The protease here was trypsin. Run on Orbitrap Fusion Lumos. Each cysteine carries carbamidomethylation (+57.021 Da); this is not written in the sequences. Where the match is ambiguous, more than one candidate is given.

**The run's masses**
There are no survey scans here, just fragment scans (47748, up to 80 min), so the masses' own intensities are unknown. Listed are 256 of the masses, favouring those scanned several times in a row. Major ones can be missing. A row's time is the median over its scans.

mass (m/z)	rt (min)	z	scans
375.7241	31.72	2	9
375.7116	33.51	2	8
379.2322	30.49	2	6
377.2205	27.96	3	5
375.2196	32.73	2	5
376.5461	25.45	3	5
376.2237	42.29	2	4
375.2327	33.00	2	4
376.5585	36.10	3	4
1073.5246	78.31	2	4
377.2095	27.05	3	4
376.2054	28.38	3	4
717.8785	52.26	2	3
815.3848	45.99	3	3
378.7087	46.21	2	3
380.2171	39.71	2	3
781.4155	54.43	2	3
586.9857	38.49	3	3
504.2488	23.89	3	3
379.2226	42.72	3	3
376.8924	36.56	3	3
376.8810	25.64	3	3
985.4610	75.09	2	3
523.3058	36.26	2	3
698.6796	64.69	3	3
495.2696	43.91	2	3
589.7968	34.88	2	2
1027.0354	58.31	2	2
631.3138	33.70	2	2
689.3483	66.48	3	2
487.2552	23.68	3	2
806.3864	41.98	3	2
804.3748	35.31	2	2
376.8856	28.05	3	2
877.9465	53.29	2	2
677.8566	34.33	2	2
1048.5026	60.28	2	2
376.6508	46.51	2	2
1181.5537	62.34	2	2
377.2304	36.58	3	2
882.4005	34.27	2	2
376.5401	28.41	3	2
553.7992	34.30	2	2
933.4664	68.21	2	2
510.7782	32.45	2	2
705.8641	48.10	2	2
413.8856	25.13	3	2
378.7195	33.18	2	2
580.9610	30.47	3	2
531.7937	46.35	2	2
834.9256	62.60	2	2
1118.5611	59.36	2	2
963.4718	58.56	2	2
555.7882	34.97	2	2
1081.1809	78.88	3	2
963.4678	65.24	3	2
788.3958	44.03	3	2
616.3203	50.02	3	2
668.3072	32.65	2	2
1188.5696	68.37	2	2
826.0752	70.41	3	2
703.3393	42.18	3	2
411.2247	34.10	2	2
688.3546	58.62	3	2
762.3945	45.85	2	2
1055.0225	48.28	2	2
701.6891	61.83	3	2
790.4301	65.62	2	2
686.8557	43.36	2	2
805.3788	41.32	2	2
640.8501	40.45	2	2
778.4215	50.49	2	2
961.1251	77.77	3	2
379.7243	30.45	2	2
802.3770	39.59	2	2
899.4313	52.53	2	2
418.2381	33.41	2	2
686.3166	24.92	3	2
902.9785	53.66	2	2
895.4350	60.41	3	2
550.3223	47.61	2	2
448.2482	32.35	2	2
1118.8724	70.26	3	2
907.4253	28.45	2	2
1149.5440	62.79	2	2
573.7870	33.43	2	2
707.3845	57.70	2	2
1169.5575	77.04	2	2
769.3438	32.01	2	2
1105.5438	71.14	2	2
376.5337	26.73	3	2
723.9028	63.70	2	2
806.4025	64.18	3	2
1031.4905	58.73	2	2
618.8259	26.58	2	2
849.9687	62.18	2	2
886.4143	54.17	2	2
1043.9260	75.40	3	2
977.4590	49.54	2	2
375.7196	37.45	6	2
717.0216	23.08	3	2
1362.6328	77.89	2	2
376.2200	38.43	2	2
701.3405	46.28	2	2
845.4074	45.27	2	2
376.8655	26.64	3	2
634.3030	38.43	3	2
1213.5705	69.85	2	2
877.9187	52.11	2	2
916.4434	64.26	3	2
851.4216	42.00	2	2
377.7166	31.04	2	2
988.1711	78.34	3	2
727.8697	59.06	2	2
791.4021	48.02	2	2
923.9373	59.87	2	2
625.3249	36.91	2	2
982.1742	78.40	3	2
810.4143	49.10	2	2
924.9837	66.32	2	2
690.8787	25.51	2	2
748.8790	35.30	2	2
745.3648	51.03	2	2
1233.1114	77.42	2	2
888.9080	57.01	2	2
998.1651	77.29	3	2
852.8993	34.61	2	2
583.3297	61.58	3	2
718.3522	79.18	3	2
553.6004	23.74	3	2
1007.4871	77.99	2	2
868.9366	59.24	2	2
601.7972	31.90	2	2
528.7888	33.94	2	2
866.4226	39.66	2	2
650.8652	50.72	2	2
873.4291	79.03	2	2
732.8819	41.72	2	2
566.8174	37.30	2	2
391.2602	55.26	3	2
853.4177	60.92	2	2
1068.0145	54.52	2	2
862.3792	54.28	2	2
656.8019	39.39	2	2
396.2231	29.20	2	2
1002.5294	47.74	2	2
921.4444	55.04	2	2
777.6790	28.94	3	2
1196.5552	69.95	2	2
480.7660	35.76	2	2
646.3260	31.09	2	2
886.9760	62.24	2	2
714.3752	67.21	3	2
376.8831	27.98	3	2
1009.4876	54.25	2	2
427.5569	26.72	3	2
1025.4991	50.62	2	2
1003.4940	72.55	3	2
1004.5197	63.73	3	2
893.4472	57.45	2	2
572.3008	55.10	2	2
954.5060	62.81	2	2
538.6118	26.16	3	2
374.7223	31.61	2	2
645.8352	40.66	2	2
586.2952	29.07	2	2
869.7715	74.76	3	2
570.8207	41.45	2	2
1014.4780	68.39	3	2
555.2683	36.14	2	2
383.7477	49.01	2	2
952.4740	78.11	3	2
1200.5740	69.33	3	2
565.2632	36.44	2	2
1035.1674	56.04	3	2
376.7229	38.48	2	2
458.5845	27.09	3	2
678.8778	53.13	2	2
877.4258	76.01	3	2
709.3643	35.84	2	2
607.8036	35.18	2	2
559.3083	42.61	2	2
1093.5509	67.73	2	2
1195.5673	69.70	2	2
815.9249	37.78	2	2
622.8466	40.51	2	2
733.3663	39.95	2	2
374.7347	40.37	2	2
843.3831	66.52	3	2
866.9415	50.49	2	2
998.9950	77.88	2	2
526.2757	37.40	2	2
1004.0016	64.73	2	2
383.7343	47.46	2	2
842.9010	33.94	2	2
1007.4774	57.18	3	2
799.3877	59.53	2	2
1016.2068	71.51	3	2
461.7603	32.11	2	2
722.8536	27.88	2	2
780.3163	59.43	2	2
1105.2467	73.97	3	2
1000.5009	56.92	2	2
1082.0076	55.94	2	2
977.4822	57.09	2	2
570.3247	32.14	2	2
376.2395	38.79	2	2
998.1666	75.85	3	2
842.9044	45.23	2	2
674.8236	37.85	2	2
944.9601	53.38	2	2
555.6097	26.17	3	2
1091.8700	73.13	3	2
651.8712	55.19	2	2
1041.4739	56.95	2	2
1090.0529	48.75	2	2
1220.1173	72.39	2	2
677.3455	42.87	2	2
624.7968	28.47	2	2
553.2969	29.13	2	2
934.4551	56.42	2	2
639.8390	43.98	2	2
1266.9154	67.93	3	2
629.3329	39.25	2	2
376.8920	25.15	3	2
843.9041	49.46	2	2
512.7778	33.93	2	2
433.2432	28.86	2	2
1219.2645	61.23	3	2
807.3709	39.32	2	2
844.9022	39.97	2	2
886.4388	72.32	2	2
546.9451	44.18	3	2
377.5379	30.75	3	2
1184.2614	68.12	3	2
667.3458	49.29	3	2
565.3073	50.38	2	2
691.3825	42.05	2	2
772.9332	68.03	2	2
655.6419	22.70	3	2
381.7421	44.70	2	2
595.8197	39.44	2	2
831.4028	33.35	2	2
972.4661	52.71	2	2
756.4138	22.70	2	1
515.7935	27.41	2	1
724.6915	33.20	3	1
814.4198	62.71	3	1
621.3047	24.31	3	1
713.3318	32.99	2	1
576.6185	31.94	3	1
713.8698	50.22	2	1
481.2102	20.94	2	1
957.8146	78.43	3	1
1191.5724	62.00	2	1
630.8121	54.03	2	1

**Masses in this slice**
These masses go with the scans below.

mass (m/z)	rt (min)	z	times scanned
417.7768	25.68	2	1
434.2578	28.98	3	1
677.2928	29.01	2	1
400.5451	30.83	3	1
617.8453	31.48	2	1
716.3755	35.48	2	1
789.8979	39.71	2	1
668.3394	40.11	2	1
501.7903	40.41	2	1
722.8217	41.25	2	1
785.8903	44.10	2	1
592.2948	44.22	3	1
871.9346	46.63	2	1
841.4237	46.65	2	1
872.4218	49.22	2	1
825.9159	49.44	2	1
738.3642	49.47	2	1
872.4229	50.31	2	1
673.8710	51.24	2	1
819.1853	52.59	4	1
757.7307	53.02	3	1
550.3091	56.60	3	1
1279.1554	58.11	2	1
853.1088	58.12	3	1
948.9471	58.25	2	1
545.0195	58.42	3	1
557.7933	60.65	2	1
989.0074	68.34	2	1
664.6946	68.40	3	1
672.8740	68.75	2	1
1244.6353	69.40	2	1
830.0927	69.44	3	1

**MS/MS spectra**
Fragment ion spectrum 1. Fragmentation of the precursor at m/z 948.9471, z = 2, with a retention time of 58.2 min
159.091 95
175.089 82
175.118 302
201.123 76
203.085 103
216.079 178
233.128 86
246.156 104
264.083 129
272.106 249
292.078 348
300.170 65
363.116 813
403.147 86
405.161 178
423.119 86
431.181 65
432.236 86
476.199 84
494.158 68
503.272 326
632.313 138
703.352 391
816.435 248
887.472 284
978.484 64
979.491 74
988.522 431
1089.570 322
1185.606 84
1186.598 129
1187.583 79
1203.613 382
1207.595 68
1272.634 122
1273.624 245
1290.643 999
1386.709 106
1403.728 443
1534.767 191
Annotation: immonium W 159.091; y1 175.118; int. IS 201.123; y2 246.156; y3 432.236; y4 503.272; y5 632.313; y6 703.352; y7 816.435; y8 887.472; y9 988.522; y10 1089.570; y11-H2O 1185.606; y11 1203.613; y12-H2O 1272.634; y12-NH3 1273.624; y12 1290.643; y13-NH3 1386.709; y13 1403.728
Best hit: SVCM(+15.99)ISNTTAIAEAWAR, probability 0.90

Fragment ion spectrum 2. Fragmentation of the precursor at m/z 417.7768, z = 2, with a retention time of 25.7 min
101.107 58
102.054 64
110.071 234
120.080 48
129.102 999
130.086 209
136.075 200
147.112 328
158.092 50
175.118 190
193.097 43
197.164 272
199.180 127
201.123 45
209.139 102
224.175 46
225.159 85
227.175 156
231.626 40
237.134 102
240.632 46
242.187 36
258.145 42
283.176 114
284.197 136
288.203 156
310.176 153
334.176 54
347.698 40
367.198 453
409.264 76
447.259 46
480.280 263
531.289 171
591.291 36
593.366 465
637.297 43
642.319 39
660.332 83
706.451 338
Annotation: a1 101.107; y1-H2O 129.102; y1-NH3 130.086; immonium Y 136.075; y1 147.112; int. IL-CO 199.180; b2-H2O 224.175; b2-NH3 225.159; int. IL 227.175; b2 242.187; int. LIG 284.197; y2 310.176; int. IGY 334.176; y3 367.198; precursor-NH3++ 409.264; int. LIGY 447.259; y4 480.280; y5 593.366; y6 706.451
Best hit: KILIGYK, probability 0.99

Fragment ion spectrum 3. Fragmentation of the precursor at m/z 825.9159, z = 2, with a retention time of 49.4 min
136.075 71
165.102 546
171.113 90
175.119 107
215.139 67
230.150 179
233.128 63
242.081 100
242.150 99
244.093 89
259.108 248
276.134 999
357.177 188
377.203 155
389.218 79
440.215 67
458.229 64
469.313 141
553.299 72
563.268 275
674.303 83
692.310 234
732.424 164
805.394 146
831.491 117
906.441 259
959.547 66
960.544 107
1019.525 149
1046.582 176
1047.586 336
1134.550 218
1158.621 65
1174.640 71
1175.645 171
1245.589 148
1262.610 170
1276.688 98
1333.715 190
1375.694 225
Annotation: int. IT 215.139; int. TK 230.150; int. QI 242.150; int. QD 244.093; b2-NH3 259.108; b2 276.134; int. IQD 357.177; y3 377.203; b3 389.218; y5 563.268; y6-H2O 674.303; y6 692.310; y7 805.394; y8 906.441; y9 1019.525; y10 1134.550; y11-NH3 1245.589; y11 1262.610
Best hit: FQIQDITIEGETKE, probability 0.99

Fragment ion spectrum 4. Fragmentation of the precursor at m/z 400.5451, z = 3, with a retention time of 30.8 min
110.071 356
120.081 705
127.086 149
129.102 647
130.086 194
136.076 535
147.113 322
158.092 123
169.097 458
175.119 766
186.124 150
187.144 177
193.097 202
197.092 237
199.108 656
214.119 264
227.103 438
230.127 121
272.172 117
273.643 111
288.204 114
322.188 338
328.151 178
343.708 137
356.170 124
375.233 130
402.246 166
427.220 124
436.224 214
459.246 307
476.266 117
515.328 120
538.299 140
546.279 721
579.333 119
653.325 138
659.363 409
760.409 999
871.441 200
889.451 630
Annotation: immonium H 110.071; immonium F 120.081; y1-NH3 158.092; y1 175.119; a2 186.124; b2-NH3 197.092; int. PE-CO 199.108; b2 214.119; int. PE 227.103; y3++ 230.127; y4++ 273.643; y2 322.188; int. PET 328.151; y7-H2O++ 436.224; y3 459.246; y4 546.279; y5 659.363; y6 760.409; y7-H2O 871.441; y7 889.451
Best hit: VNPETLSHFR, probability 0.99

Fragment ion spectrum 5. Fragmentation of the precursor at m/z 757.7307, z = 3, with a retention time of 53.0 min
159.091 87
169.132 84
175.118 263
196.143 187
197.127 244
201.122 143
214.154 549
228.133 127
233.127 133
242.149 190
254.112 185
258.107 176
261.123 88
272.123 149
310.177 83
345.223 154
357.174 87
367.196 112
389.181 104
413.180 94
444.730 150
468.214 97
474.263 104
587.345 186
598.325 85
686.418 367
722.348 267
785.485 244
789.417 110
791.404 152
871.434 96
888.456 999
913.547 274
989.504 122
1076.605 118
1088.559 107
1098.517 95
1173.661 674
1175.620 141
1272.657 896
Annotation: immonium W 159.091; y1 175.118; int. PSS-H2O 254.112; int. PSS 272.123; b3-NH3 413.180; y8++ 444.730; b14++ 789.417; y7 791.404; y8-NH3 871.434; y8 888.456; y10 1088.559; y12 1272.657
Best hit: KDWTVQQIPSSLPPLFSGDR, probability 0.90

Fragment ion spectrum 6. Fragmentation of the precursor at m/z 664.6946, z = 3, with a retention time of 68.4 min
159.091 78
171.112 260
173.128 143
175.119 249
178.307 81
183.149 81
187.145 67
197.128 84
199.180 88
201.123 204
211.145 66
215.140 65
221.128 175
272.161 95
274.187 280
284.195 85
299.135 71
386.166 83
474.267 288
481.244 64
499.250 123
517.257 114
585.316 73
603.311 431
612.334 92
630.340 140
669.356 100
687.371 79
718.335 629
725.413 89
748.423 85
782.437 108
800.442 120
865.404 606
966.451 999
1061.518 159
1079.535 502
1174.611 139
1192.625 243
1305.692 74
Annotation: b2 171.112; int. LS-CO 173.128; y1 175.119; int. LT-CO 187.145; int. LT-H2O 197.128; int. LS 201.123; int. LT 215.140; int. SAL 272.161; y2 274.187; b3 284.195; y4 474.267; y5 603.311; b8-H2O 669.356; b8 687.371; y6 718.335; b9-H2O 782.437; b9 800.442; y7 865.404; y8 966.451; y9-H2O 1061.518; y9 1079.535; y10-H2O 1174.611; y10 1192.625; y11 1305.692
Best hit: GILSGTSALLLTFDEAEVR, probability 0.99

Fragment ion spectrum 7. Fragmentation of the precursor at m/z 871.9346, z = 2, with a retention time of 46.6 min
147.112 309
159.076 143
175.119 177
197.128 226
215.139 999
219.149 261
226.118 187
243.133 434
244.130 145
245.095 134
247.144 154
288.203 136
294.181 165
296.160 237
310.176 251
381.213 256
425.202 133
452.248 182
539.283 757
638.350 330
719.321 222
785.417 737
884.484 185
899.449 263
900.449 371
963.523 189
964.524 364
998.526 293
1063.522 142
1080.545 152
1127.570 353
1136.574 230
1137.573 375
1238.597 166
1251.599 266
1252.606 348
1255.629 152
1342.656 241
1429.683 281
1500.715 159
Annotation: y1 147.112; int. AS 159.076; a2 215.139; int. VF-CO 219.149; b2 243.133; int. VF 247.144; y2 294.181; b3-H2O 296.160; y3 381.213; y4 452.248; y5 539.283; y6 638.350; y7 785.417; y8 884.484; y9 998.526; y10 1127.570; y11-NH3 1238.597; y11 1255.629; y12 1342.656; y13 1429.683
Best hit: EIASSQENVFVSASFK, probability 0.99

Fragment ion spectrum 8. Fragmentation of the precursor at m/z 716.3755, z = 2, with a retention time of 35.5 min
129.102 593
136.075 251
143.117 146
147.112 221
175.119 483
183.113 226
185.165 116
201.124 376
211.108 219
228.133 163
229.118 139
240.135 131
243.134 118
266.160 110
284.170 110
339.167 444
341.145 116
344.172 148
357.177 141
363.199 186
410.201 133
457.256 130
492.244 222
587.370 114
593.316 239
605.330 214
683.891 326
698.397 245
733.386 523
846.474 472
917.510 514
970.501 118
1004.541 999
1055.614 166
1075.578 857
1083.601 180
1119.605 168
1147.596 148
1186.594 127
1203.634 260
Annotation: y1 175.119; a2 201.124; b2-H2O 211.108; int. VQ 228.133; b2 229.118; int. LE 243.134; b3-H2O 339.167; b3 357.177; y3 363.199; b4-H2O 410.201; y4 492.244; y11-H2O++ 593.316; y5 605.330; y6 733.386; y7 846.474; y8 917.510; y9 1004.541; y10 1075.578; y11-NH3 1186.594; y11 1203.634
Best hit: EVQASAIQLETSR, probability 0.99

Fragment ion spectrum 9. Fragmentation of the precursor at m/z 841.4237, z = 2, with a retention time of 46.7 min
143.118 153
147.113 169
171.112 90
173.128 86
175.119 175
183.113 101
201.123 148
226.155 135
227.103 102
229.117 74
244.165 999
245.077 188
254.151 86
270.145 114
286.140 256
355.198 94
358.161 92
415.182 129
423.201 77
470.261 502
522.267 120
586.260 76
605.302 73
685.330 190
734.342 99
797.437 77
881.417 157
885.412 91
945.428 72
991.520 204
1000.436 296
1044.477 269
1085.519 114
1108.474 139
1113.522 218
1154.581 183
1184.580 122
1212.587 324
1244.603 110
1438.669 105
Annotation: a2 143.118; y1 147.113; b2 171.112; int. LN(+0.98)-CO 201.123; y2-H2O 226.155; int. PE 227.103; int. LN(+0.98) 229.117; y2 244.165; int. N(+0.98)E 245.077; b3 286.140; y3-H2O 355.198; int. LN(+0.98)E 358.161; b4 415.182; int. GHDL 423.201; y4 470.261; y7 797.437; b8 885.412; y9 991.520; b9 1000.436; a10 1085.519; b10 1113.522; y10 1154.581; b11 1212.587
Best hit: GLN(+0.98)ELYGHDLVPEPK, probability 0.50; or GLN(+0.98)EIYGHDLVPEPK, probability 0.50
Mass alone cannot separate the I and L versions.

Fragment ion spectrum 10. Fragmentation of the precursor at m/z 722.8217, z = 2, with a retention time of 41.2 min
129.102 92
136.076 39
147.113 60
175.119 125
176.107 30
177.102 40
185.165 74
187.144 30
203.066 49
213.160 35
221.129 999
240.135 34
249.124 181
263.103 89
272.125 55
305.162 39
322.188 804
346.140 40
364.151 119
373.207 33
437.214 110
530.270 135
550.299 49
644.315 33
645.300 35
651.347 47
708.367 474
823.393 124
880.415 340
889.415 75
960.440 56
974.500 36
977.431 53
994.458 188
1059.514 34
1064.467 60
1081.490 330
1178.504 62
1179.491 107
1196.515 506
Annotation: y1 175.119; int. DS 203.066; a2 221.129; b2 249.124; int. FD 263.103; y2-NH3 305.162; y2 322.188; b3-H2O 346.140; b3 364.151; y3 437.214; y4 550.299; y5 651.347; y6 708.367; y7 823.393; y8 880.415; y9-NH3 977.431; y9 994.458; y10-NH3 1064.467; y10 1081.490; y11-H2O 1178.504; y11-NH3 1179.491; y11 1196.515
Best hit: TFDSNGDGTIDFR, probability 0.99

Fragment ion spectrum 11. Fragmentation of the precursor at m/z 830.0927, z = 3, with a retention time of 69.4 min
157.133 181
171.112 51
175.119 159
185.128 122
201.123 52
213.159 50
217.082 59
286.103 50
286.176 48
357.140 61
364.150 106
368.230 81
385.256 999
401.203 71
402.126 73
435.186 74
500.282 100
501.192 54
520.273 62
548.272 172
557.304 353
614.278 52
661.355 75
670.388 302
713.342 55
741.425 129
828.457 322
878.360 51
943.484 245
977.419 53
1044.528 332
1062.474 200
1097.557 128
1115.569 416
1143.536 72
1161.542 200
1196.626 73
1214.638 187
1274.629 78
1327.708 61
Annotation: a2 157.133; int. VA 171.112; y1 175.119; b2 185.128; int. VL 213.159; int. TD 217.082; b3 286.176; int. TDF 364.150; y3-NH3 368.230; y3 385.256; b4 401.203; y4 500.282; a5 520.273; b5 548.272; y5 557.304; b6 661.355; y6 670.388; y7 741.425; y8 828.457; y9 943.484; y10 1044.528; b11 1062.474; y11-H2O 1097.557; y11 1115.569; b12-H2O 1143.536; b12 1161.542; y12-H2O 1196.626; y12 1214.638; b13 1274.629
Best hit: AITDFIDGGGN(+0.98)VLVATN(+0.98)SAIGDPIR, probability 0.95

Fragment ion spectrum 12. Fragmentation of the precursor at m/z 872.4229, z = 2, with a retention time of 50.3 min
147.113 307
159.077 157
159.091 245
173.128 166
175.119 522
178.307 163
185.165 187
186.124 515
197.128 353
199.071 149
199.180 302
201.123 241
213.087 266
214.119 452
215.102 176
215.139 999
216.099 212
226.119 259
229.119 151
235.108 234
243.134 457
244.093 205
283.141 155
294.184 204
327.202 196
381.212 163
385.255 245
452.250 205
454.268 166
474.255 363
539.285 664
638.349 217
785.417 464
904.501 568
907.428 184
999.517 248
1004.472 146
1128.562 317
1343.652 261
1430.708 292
Against scan 7, the neutral mass is about 0.98 Da heavier. The peaks in common include scan 7's b2, y1, y2, y3, y4, y5, y6 and y7. Moved by the same mass: that scan's y9 to 999.517, y10 to 1128.562, y12 to 1343.652.
Annotation: y1 147.113; int. AS 159.077; int. N(+0.98)V 215.102; a2 215.139; int. SQ 216.099; int. SF 235.108; b2 243.134; y2 294.184; y3 381.212; y4 452.250; y5 539.285; y6 638.349; y7 785.417; y9 999.517; y10 1128.562; y12 1343.652; y13 1430.708
Best hit: EIASSQEN(+0.98)VFVSASFK, probability 0.95

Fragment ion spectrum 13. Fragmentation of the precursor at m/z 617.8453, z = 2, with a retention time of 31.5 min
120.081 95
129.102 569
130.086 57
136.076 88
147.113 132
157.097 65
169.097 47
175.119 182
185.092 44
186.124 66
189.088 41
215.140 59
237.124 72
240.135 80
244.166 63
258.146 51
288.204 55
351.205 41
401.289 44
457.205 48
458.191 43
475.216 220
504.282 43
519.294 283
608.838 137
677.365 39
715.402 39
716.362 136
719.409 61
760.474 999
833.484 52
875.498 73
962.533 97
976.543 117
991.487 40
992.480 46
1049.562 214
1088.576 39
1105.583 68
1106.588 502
Annotation: immonium Y 136.076; b2-NH3 169.097; y1 175.119; b2 186.124; y2 288.204; y3 401.289; b5-H2O 457.205; b5-NH3 458.191; b5 475.216; precursor-H2O++ 608.838; y6 760.474; y7 875.498; y8 962.533; y9 1049.562; y10-H2O 1088.576; y10 1106.588
Best hit: KGSSDPYVILR, probability 0.99

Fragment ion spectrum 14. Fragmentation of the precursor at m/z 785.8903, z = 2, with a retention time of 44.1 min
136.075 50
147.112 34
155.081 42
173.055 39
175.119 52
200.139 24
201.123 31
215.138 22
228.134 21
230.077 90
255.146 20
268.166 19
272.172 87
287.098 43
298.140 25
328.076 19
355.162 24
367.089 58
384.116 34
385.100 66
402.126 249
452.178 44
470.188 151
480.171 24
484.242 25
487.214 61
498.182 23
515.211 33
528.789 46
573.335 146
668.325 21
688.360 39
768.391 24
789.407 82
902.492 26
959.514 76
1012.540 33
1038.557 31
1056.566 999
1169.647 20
Annotation: int. PG 155.081; b2 173.055; y1 175.119; int. TV 201.123; int. LT 215.138; int. DN 230.077; y2-NH3 255.146; int. IPG 268.166; y2 272.172; b3 287.098; b4-H2O 384.116; b4-NH3 385.100; b4 402.126; int. PGLTD 484.242; a5 487.214; b5-NH3 498.182; b5 515.211; y10++ 528.789; y5 573.335; y6 688.360; y7 789.407; y8 902.492; y9 959.514; y10-H2O 1038.557; y10 1056.566; y11 1169.647
Best hit: GDNDIPGLTDTTVPR, probability 0.99

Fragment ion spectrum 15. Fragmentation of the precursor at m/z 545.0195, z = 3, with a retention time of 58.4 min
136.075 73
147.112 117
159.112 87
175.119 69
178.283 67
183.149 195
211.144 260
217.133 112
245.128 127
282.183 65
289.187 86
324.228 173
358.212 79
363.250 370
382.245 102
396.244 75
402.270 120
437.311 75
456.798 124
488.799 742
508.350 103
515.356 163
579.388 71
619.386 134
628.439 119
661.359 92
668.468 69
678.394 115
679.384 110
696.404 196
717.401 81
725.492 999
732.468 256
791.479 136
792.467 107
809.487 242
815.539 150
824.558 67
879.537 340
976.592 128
Annotation: y1 147.112; int. PL-CO 183.149; int. PL 211.144; int. PLA 282.183; y3 289.187; int. PLI 324.228; y7++ 363.250; b8-H2O++ 396.244; y4 402.270; int. PLIL 437.311; int. PLILA 508.350; y5 515.356; int. PLILAA 579.388; y6 628.439; b7-H2O 678.394; b7 696.404; y7 725.492; b8-H2O 791.479; b8-NH3 792.467; b8 809.487; y8 824.558
Best hit: QAKPLASLVPLILAAK, probability 0.99

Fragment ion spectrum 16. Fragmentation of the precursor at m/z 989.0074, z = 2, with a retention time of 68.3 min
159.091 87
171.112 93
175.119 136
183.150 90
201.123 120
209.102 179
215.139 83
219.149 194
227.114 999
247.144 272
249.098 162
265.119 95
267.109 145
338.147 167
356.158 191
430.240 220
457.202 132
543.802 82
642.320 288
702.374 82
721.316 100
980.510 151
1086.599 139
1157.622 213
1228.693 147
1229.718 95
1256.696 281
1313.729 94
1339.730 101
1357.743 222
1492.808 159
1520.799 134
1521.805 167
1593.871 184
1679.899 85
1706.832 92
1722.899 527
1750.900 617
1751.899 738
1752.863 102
Annotation: int. AV 171.112; int. VT 201.123; y2-H2O 209.102; a2 219.149; y2 227.114; b2 247.144; int. EH-H2O 249.098; int. TY 265.119; int. EH 267.109; y3-H2O 338.147; y3 356.158; y4 457.202; b9++ 543.802; b6 702.374; y6 721.316; precursor-NH3++ 980.510; b9 1086.599; b10 1157.622; b11 1256.696; b12-H2O 1339.730; b12 1357.743; a13 1492.808; b13 1520.799; b13 iso1 1521.805; a15 1722.899; b15 1750.900; b15 iso1 1751.899
Best hit: VFLENVIRDAVTYTEHA, probability 0.99

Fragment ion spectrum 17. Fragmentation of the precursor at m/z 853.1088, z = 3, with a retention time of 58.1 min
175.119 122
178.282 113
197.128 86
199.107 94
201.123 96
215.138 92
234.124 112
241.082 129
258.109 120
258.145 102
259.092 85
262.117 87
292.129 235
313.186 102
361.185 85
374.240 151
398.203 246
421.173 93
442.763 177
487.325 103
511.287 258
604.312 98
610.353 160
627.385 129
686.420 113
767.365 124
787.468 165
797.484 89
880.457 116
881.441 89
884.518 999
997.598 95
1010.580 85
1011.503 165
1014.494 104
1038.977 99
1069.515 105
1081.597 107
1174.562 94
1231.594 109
Annotation: int. PT 199.107; int. EE-H2O 241.082; int. QE 258.109; y2-NH3 258.145; int. EE 259.092; int. QY 292.129; b3 313.186; y3 374.240; int. PTAQ 398.203; int. YQE 421.173; y8++ 442.763; y4 487.325; int. PTAQL 511.287; b5 604.312; int. PTAQLV 610.353; y6 686.420; b6 767.365; y7 787.468; b7 880.457; y8 884.518; y9 997.598; b8 1011.503; b9 1174.562
Best hit: IAQQYYLMYQEEIPTAQLVQK, probability 0.99

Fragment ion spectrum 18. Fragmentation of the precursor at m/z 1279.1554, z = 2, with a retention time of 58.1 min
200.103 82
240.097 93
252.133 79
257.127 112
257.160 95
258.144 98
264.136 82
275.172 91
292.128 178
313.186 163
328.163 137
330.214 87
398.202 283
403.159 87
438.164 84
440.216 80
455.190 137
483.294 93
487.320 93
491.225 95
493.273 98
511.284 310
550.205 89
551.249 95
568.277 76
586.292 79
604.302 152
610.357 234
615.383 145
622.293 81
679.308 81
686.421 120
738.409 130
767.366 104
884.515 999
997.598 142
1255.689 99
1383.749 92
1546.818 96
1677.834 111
Same neutral mass as scan 17, at another charge and at about the same time. Shared peaks include that scan's b3, b5, b6, y4, y6, y8 and y9.
Annotation: int. AQ 200.103; y2-H2O 257.160; y2-NH3 258.144; int. QY-CO 264.136; y2 275.172; int. QY 292.128; b3 313.186; int. AQQ 328.163; int. PTAQ 398.202; int. YYL 440.216; int. QYY 455.190; y4 487.320; int. AQQY 491.225; int. PTAQL 511.284; int. QYYL 568.277; b5-H2O 586.292; b5 604.302; int. PTAQLV 610.357; y5 615.383; y6 686.421; b6 767.366; y8 884.515; y9 997.598; y11 1255.689; y12 1383.749; y13 1546.818; y14 1677.834
Best hit: IAQQYYLMYQEEIPTAQLVQK, probability 0.99

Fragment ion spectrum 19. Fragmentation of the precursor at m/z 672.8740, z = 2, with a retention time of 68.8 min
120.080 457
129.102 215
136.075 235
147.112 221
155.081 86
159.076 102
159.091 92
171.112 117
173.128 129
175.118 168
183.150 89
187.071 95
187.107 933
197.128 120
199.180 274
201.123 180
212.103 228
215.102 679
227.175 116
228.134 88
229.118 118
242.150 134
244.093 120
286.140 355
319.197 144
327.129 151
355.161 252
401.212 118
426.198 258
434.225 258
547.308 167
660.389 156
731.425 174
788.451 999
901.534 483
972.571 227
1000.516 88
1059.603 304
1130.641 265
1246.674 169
Annotation: y1-H2O 129.102; y1 147.112; int. AS 159.076; int. VA 171.112; int. N(+0.98)A 187.071; a2 187.107; int. LI-CO 199.180; int. IN(+0.98)-CO 201.123; b2 215.102; int. LI 227.175; int. IN(+0.98) 229.118; int. ALG 242.150; b3 286.140; y3 319.197; b4-H2O 355.161; b5-H2O 426.198; y4 434.225; y5 547.308; y6 660.389; y7 731.425; y8 788.451; y9 901.534; y10 972.571; y11 1059.603; y12 1130.641
Best hit: DVASALGALIN(+0.98)ATK, probability 0.99

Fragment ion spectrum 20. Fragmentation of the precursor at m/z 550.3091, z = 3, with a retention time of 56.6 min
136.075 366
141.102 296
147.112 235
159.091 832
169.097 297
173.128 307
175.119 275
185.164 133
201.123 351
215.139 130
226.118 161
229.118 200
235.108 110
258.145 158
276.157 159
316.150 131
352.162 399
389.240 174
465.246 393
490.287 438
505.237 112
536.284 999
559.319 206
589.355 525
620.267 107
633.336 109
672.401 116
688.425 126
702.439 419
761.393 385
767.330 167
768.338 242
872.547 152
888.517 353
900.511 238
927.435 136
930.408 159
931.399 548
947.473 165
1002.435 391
Annotation: int. AP-CO 141.102; y1 147.112; immonium W 159.091; int. AP 169.097; int. VT-CO 173.128; int. VT 201.123; int. TL 215.139; int. PQ 226.118; y2-H2O 258.145; y2 276.157; b3 352.162; y3 389.240; b4 465.246; y4 490.287; b5 536.284; y5 589.355; b6 633.336; y6 702.439; b7 761.393; y7 888.517; b8 947.473
Best hit: N(+0.98)VHLAPQWLVTLEK, probability 0.95

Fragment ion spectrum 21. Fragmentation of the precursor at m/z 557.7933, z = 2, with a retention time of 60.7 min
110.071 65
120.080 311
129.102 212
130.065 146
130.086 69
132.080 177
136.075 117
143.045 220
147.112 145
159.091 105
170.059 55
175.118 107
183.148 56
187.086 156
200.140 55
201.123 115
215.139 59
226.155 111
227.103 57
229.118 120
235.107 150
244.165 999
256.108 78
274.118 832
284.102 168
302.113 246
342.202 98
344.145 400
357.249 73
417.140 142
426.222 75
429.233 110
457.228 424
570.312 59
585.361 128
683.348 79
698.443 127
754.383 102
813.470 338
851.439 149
Annotation: y1-H2O 129.102; y1-NH3 130.086; y1 147.112; immonium W 159.091; int. N(+0.98)I-CO 201.123; y2-H2O 226.155; int. N(+0.98)I 229.118; y2 244.165; a2 274.118; b2-H2O 284.102; b2 302.113; int. IDL 342.202; int. N(+0.98)ID 344.145; y3 357.249; b3 417.140; int. N(+0.98)IDL 457.228; y5 585.361; y6 698.443; y7 813.470
Best hit: DWN(+0.98)IDLIPK, probability 0.99

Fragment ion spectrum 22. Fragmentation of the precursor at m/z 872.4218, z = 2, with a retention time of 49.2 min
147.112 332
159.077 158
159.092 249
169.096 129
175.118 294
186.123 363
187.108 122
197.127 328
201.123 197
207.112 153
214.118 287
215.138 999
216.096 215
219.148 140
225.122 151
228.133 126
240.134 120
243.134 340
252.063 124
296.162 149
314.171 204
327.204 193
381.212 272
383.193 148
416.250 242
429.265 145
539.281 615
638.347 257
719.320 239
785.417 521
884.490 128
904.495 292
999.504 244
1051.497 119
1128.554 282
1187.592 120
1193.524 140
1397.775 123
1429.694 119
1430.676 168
Same precursor as scan 12. Shared peaks include that scan's b2, y1, y3, y5, y6, y7, y9 and y10.
Annotation: y1 147.112; int. AS 159.077; int. VS-H2O 169.096; int. VS 187.108; a2 215.138; int. SQ 216.096; b2-H2O 225.122; b2 243.134; b3-H2O 296.162; b3 314.171; y3 381.212; b4-H2O 383.193; y5 539.281; y6 638.347; y7 785.417; y8 884.490; y9 999.504; y10 1128.554; y13 1430.676
Best hit: EIASSQEN(+0.98)VFVSASFK, probability 0.90

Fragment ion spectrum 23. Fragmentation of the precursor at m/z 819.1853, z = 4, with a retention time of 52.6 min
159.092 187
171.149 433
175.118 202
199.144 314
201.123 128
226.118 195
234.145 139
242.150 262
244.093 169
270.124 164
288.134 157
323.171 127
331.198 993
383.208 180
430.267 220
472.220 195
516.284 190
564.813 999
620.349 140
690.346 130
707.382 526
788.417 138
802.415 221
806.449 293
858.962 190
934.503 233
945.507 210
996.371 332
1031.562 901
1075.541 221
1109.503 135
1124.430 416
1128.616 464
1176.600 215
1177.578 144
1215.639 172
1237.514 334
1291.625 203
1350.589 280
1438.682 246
Annotation: y1 175.118; int. TV 201.123; int. PQ 226.118; b2 242.150; int. QD 244.093; int. PPQ 323.171; y9++ 516.284; y10++ 564.813; y5 620.349; y6-NH3 690.346; y6 707.382; b15++ 802.415; y7 806.449; y8 934.503; y9 1031.562; y10 1128.616; y11 1215.639
Best hit: IQAGKN(+0.98)TTVGKDELFVIQDSPPQVSFIGQR, probability 0.65; or anything else, probability 0.35

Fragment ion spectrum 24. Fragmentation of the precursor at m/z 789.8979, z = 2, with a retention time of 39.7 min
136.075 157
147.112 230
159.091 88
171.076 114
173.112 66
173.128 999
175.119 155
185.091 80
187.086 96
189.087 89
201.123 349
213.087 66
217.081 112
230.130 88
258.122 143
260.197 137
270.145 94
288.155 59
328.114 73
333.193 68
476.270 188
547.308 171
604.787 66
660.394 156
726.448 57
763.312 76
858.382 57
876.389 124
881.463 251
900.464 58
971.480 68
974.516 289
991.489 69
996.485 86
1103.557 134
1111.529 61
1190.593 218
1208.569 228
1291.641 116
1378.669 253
Annotation: y1 147.112; int. ST-H2O 171.076; a2 173.128; int. ST 189.087; b2 201.123; int. SE 217.081; y2 260.197; b3-H2O 270.145; b3 288.155; y4 476.270; y5 547.308; y6 660.394; y8-NH3 900.464; y9 974.516; y10 1103.557; y11 1190.593; y12 1291.641; y13 1378.669
Best hit: TVSTSEGQELASELK, probability 0.99

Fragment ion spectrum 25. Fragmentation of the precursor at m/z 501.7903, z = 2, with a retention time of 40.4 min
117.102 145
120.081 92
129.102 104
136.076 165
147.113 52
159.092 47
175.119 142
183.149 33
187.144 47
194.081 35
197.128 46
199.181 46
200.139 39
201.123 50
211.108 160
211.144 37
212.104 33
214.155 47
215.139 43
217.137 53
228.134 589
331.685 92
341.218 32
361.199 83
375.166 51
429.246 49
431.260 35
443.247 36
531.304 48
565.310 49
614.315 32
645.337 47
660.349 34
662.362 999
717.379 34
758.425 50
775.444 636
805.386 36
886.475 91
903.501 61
Annotation: immonium Y 136.076; y1 175.119; int. LP-CO 183.149; a2 200.139; b2-NH3 211.108; int. LP 211.144; int. PN 212.104; b2 228.134; y5++ 331.685; b3 341.218; int. PNY 375.166; y4 565.310; y5-NH3 645.337; y5 662.362; y6-NH3 758.425; y6 775.444; y7-NH3 886.475; y7 903.501
Best hit: VQLPNYLR, probability 0.98

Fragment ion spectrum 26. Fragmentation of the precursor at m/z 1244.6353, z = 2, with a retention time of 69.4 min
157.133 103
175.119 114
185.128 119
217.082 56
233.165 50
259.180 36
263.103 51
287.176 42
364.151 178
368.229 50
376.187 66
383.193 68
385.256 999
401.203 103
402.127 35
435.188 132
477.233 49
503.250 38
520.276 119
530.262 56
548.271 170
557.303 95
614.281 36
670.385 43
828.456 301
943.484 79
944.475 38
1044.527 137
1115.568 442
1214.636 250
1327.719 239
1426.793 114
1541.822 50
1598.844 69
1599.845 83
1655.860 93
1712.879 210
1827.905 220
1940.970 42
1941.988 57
Same neutral mass as scan 11, at another charge and at about the same time. Recurring here: that scan's y3, y5, y6, y8, y9, y10, y11 and y12.
Annotation: a2 157.133; y1 175.119; b2 185.128; int. TD 217.082; int. DF 263.103; int. TDF 364.151; y3-NH3 368.229; int. DFI 376.187; b4-H2O 383.193; y3 385.256; b4 401.203; int. ITDF 477.233; a5 520.276; b5-H2O 530.262; b5 548.271; y5 557.303; y6 670.385; y8 828.456; y9 943.484; y10 1044.527; y11 1115.568; y12 1214.636; y13 1327.719; y14 1426.793; y15 1541.822; y16 1598.844; y16 iso1 1599.845; y17 1655.860; y18 1712.879; y19 1827.905
Best hit: AITDFIDGGGN(+0.98)VLVATN(+0.98)SAIGDPIR, probability 0.99

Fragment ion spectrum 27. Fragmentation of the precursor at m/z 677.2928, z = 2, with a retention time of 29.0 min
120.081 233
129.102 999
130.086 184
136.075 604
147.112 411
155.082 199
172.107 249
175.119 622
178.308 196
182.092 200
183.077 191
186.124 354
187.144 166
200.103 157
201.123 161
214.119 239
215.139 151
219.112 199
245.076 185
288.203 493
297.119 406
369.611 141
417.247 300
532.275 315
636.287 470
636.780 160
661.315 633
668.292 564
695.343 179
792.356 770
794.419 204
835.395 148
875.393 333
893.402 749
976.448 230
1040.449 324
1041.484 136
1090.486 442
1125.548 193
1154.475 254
Annotation: a2 172.107; y1 175.119; b2-H2O 182.092; b2-NH3 183.077; b2 200.103; int. ED 245.076; y2 288.203; b3-NH3 297.119; y3 417.247; y4 532.275; y5 661.315; precursor-H2O++ 668.292; y6 792.356; y7-H2O 875.393; y7 893.402; y8 1040.449; y9-CH4SO 1090.486; y9 1154.475
Best hit: QANM(+15.99)TMEDELR, probability 0.99

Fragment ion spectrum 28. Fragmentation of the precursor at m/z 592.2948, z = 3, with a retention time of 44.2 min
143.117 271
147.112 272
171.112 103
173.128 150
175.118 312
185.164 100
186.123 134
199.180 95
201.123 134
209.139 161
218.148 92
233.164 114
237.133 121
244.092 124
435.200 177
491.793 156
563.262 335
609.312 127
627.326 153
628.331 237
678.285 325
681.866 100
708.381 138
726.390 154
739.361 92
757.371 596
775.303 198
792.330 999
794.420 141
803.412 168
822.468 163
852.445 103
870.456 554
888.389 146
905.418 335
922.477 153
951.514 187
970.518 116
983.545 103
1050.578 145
Annotation: y1 175.118; int. DQ 244.092; y3 435.200; y4 563.262; b5 628.331; y5 678.285; b6-H2O 739.361; b6 757.371; y6-NH3 775.303; y6 792.330; b7-H2O 852.445; b7 870.456; y7-NH3 888.389; y7 905.418; b8 983.545
Best hit: KQELEELLNDQMER, probability 0.99

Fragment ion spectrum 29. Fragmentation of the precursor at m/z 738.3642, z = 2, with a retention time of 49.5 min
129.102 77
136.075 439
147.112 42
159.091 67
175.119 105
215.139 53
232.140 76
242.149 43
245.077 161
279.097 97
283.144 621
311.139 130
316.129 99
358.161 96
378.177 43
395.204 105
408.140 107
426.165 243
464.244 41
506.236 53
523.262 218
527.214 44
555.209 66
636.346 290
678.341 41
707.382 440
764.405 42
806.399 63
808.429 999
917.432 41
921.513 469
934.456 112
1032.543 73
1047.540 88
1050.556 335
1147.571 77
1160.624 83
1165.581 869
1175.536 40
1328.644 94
Annotation: immonium Y 136.075; y1 175.119; int. LT 215.139; y2 232.140; int. IQ 242.149; int. DE 245.077; int. YD 279.097; a2 283.144; b2 311.139; int. DEL 358.161; y3-NH3 378.177; y3 395.204; int. YDE 408.140; b3 426.165; y4-NH3 506.236; y4 523.262; a4 527.214; b4 555.209; y5 636.346; y6 707.382; y7 808.429; y8 921.513; y9-H2O 1032.543; y9 1050.556; y10-H2O 1147.571; y10 1165.581; y11 1328.644
Best hit: FYDELTAIQYGR, probability 0.99
Likely co-fragmented peptide: WELLQQVDTSTR [z=2] - b2 316.129; y4 464.244; y6 678.341; y7 806.399; y8 934.456; y9 1047.540; y10 1160.624

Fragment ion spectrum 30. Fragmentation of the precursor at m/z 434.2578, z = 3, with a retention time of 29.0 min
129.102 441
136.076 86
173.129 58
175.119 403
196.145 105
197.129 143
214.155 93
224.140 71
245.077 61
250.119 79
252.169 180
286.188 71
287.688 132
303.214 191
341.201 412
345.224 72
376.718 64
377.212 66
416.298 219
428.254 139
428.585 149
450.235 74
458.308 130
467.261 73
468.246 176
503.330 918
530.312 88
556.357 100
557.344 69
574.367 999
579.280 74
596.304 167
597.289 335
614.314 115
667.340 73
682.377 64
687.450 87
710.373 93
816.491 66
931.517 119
Annotation: y1-H2O 129.102; int. DE 245.077; y4++ 252.169; y5++ 287.688; precursor-H2O+++ 428.254; precursor-NH3+++ 428.585; b4-H2O 467.261; b4-NH3 468.246; y4 503.330; y5-H2O 556.357; y5-NH3 557.344; y5 574.367; b5-H2O 596.304; b5-NH3 597.289; b5 614.314; y6 687.450; b6-NH3 710.373; y7 816.491; y8 931.517
Best hit: KQLDEIARSLK, probability 0.90; or KQLDEIASRLK, probability 0.10
Two adjacent residues could be the other way round.

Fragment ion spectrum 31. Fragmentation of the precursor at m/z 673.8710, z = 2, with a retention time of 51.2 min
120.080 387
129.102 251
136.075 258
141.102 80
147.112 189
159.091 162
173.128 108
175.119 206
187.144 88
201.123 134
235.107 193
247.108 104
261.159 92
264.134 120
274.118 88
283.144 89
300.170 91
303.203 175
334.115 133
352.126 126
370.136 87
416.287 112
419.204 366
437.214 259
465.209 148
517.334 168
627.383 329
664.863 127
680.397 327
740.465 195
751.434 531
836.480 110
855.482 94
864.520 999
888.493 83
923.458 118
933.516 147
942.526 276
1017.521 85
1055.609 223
Annotation: immonium Y 136.075; y1 175.119; a2 264.134; b2-H2O 274.118; y5 627.383; precursor-H2O++ 664.863; y6 740.465; y8 942.526; y9 1055.609
Best hit: QYLSDIPLIER, probability 0.99

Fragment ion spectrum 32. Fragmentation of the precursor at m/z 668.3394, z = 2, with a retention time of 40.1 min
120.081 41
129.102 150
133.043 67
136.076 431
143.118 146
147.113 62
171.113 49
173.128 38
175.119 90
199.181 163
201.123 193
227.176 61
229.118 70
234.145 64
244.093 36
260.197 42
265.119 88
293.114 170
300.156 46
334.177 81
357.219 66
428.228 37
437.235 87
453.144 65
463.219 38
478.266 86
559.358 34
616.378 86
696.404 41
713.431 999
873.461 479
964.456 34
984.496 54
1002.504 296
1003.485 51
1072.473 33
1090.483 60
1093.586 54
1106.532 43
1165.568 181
Annotation: immonium C(cam) 133.043; immonium Y 136.076; a2 143.118; b2 171.113; y1 175.119; int. IL-CO 199.181; int. IL 227.176; int. YE-CO 265.119; int. YE 293.114; b3 334.177; y7++ 357.219; y8-H2O++ 428.228; y8++ 437.235; int. YEC 453.144; b4 463.219; y5 559.358; y6 616.378; y7-NH3 696.404; y7 713.431; y8 873.461; y9-H2O 984.496; y9 1002.504; y10 1165.568
Best hit: GIYECPGGTILR, probability 0.99

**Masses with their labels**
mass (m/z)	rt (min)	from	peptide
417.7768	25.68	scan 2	KILIGYK
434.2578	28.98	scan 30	KQLDEIARSLK
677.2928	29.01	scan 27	QANM(+15.99)TMEDELR
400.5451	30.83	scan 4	VNPETLSHFR
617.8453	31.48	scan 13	KGSSDPYVILR
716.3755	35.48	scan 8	EVQASAIQLETSR
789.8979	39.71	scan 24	TVSTSEGQELASELK
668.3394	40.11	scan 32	GIYECPGGTILR
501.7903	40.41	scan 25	VQLPNYLR
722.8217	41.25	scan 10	TFDSNGDGTIDFR
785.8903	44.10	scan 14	GDNDIPGLTDTTVPR
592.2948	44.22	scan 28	KQELEELLNDQMER
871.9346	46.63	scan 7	EIASSQENVFVSASFK
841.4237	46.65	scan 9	GLN(+0.98)ELYGHDLVPEPK (I or L uncertain)
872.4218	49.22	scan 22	EIASSQEN(+0.98)VFVSASFK
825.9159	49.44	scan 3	FQIQDITIEGETKE
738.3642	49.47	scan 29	FYDELTAIQYGR
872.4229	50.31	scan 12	EIASSQEN(+0.98)VFVSASFK
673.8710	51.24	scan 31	QYLSDIPLIER
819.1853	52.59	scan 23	IQAGKN(+0.98)TTVGKDELFVIQDSPPQVSFIGQR (uncertain)
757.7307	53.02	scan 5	KDWTVQQIPSSLPPLFSGDR
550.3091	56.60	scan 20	N(+0.98)VHLAPQWLVTLEK
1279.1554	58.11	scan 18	IAQQYYLMYQEEIPTAQLVQK
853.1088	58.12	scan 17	IAQQYYLMYQEEIPTAQLVQK
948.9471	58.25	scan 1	SVCM(+15.99)ISNTTAIAEAWAR
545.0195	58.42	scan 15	QAKPLASLVPLILAAK
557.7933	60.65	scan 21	DWN(+0.98)IDLIPK
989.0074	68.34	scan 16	VFLENVIRDAVTYTEHA
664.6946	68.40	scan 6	GILSGTSALLLTFDEAEVR
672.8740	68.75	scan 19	DVASALGALIN(+0.98)ATK
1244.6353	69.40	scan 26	AITDFIDGGGN(+0.98)VLVATN(+0.98)SAIGDPIR
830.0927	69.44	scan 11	AITDFIDGGGN(+0.98)VLVATN(+0.98)SAIGDPIR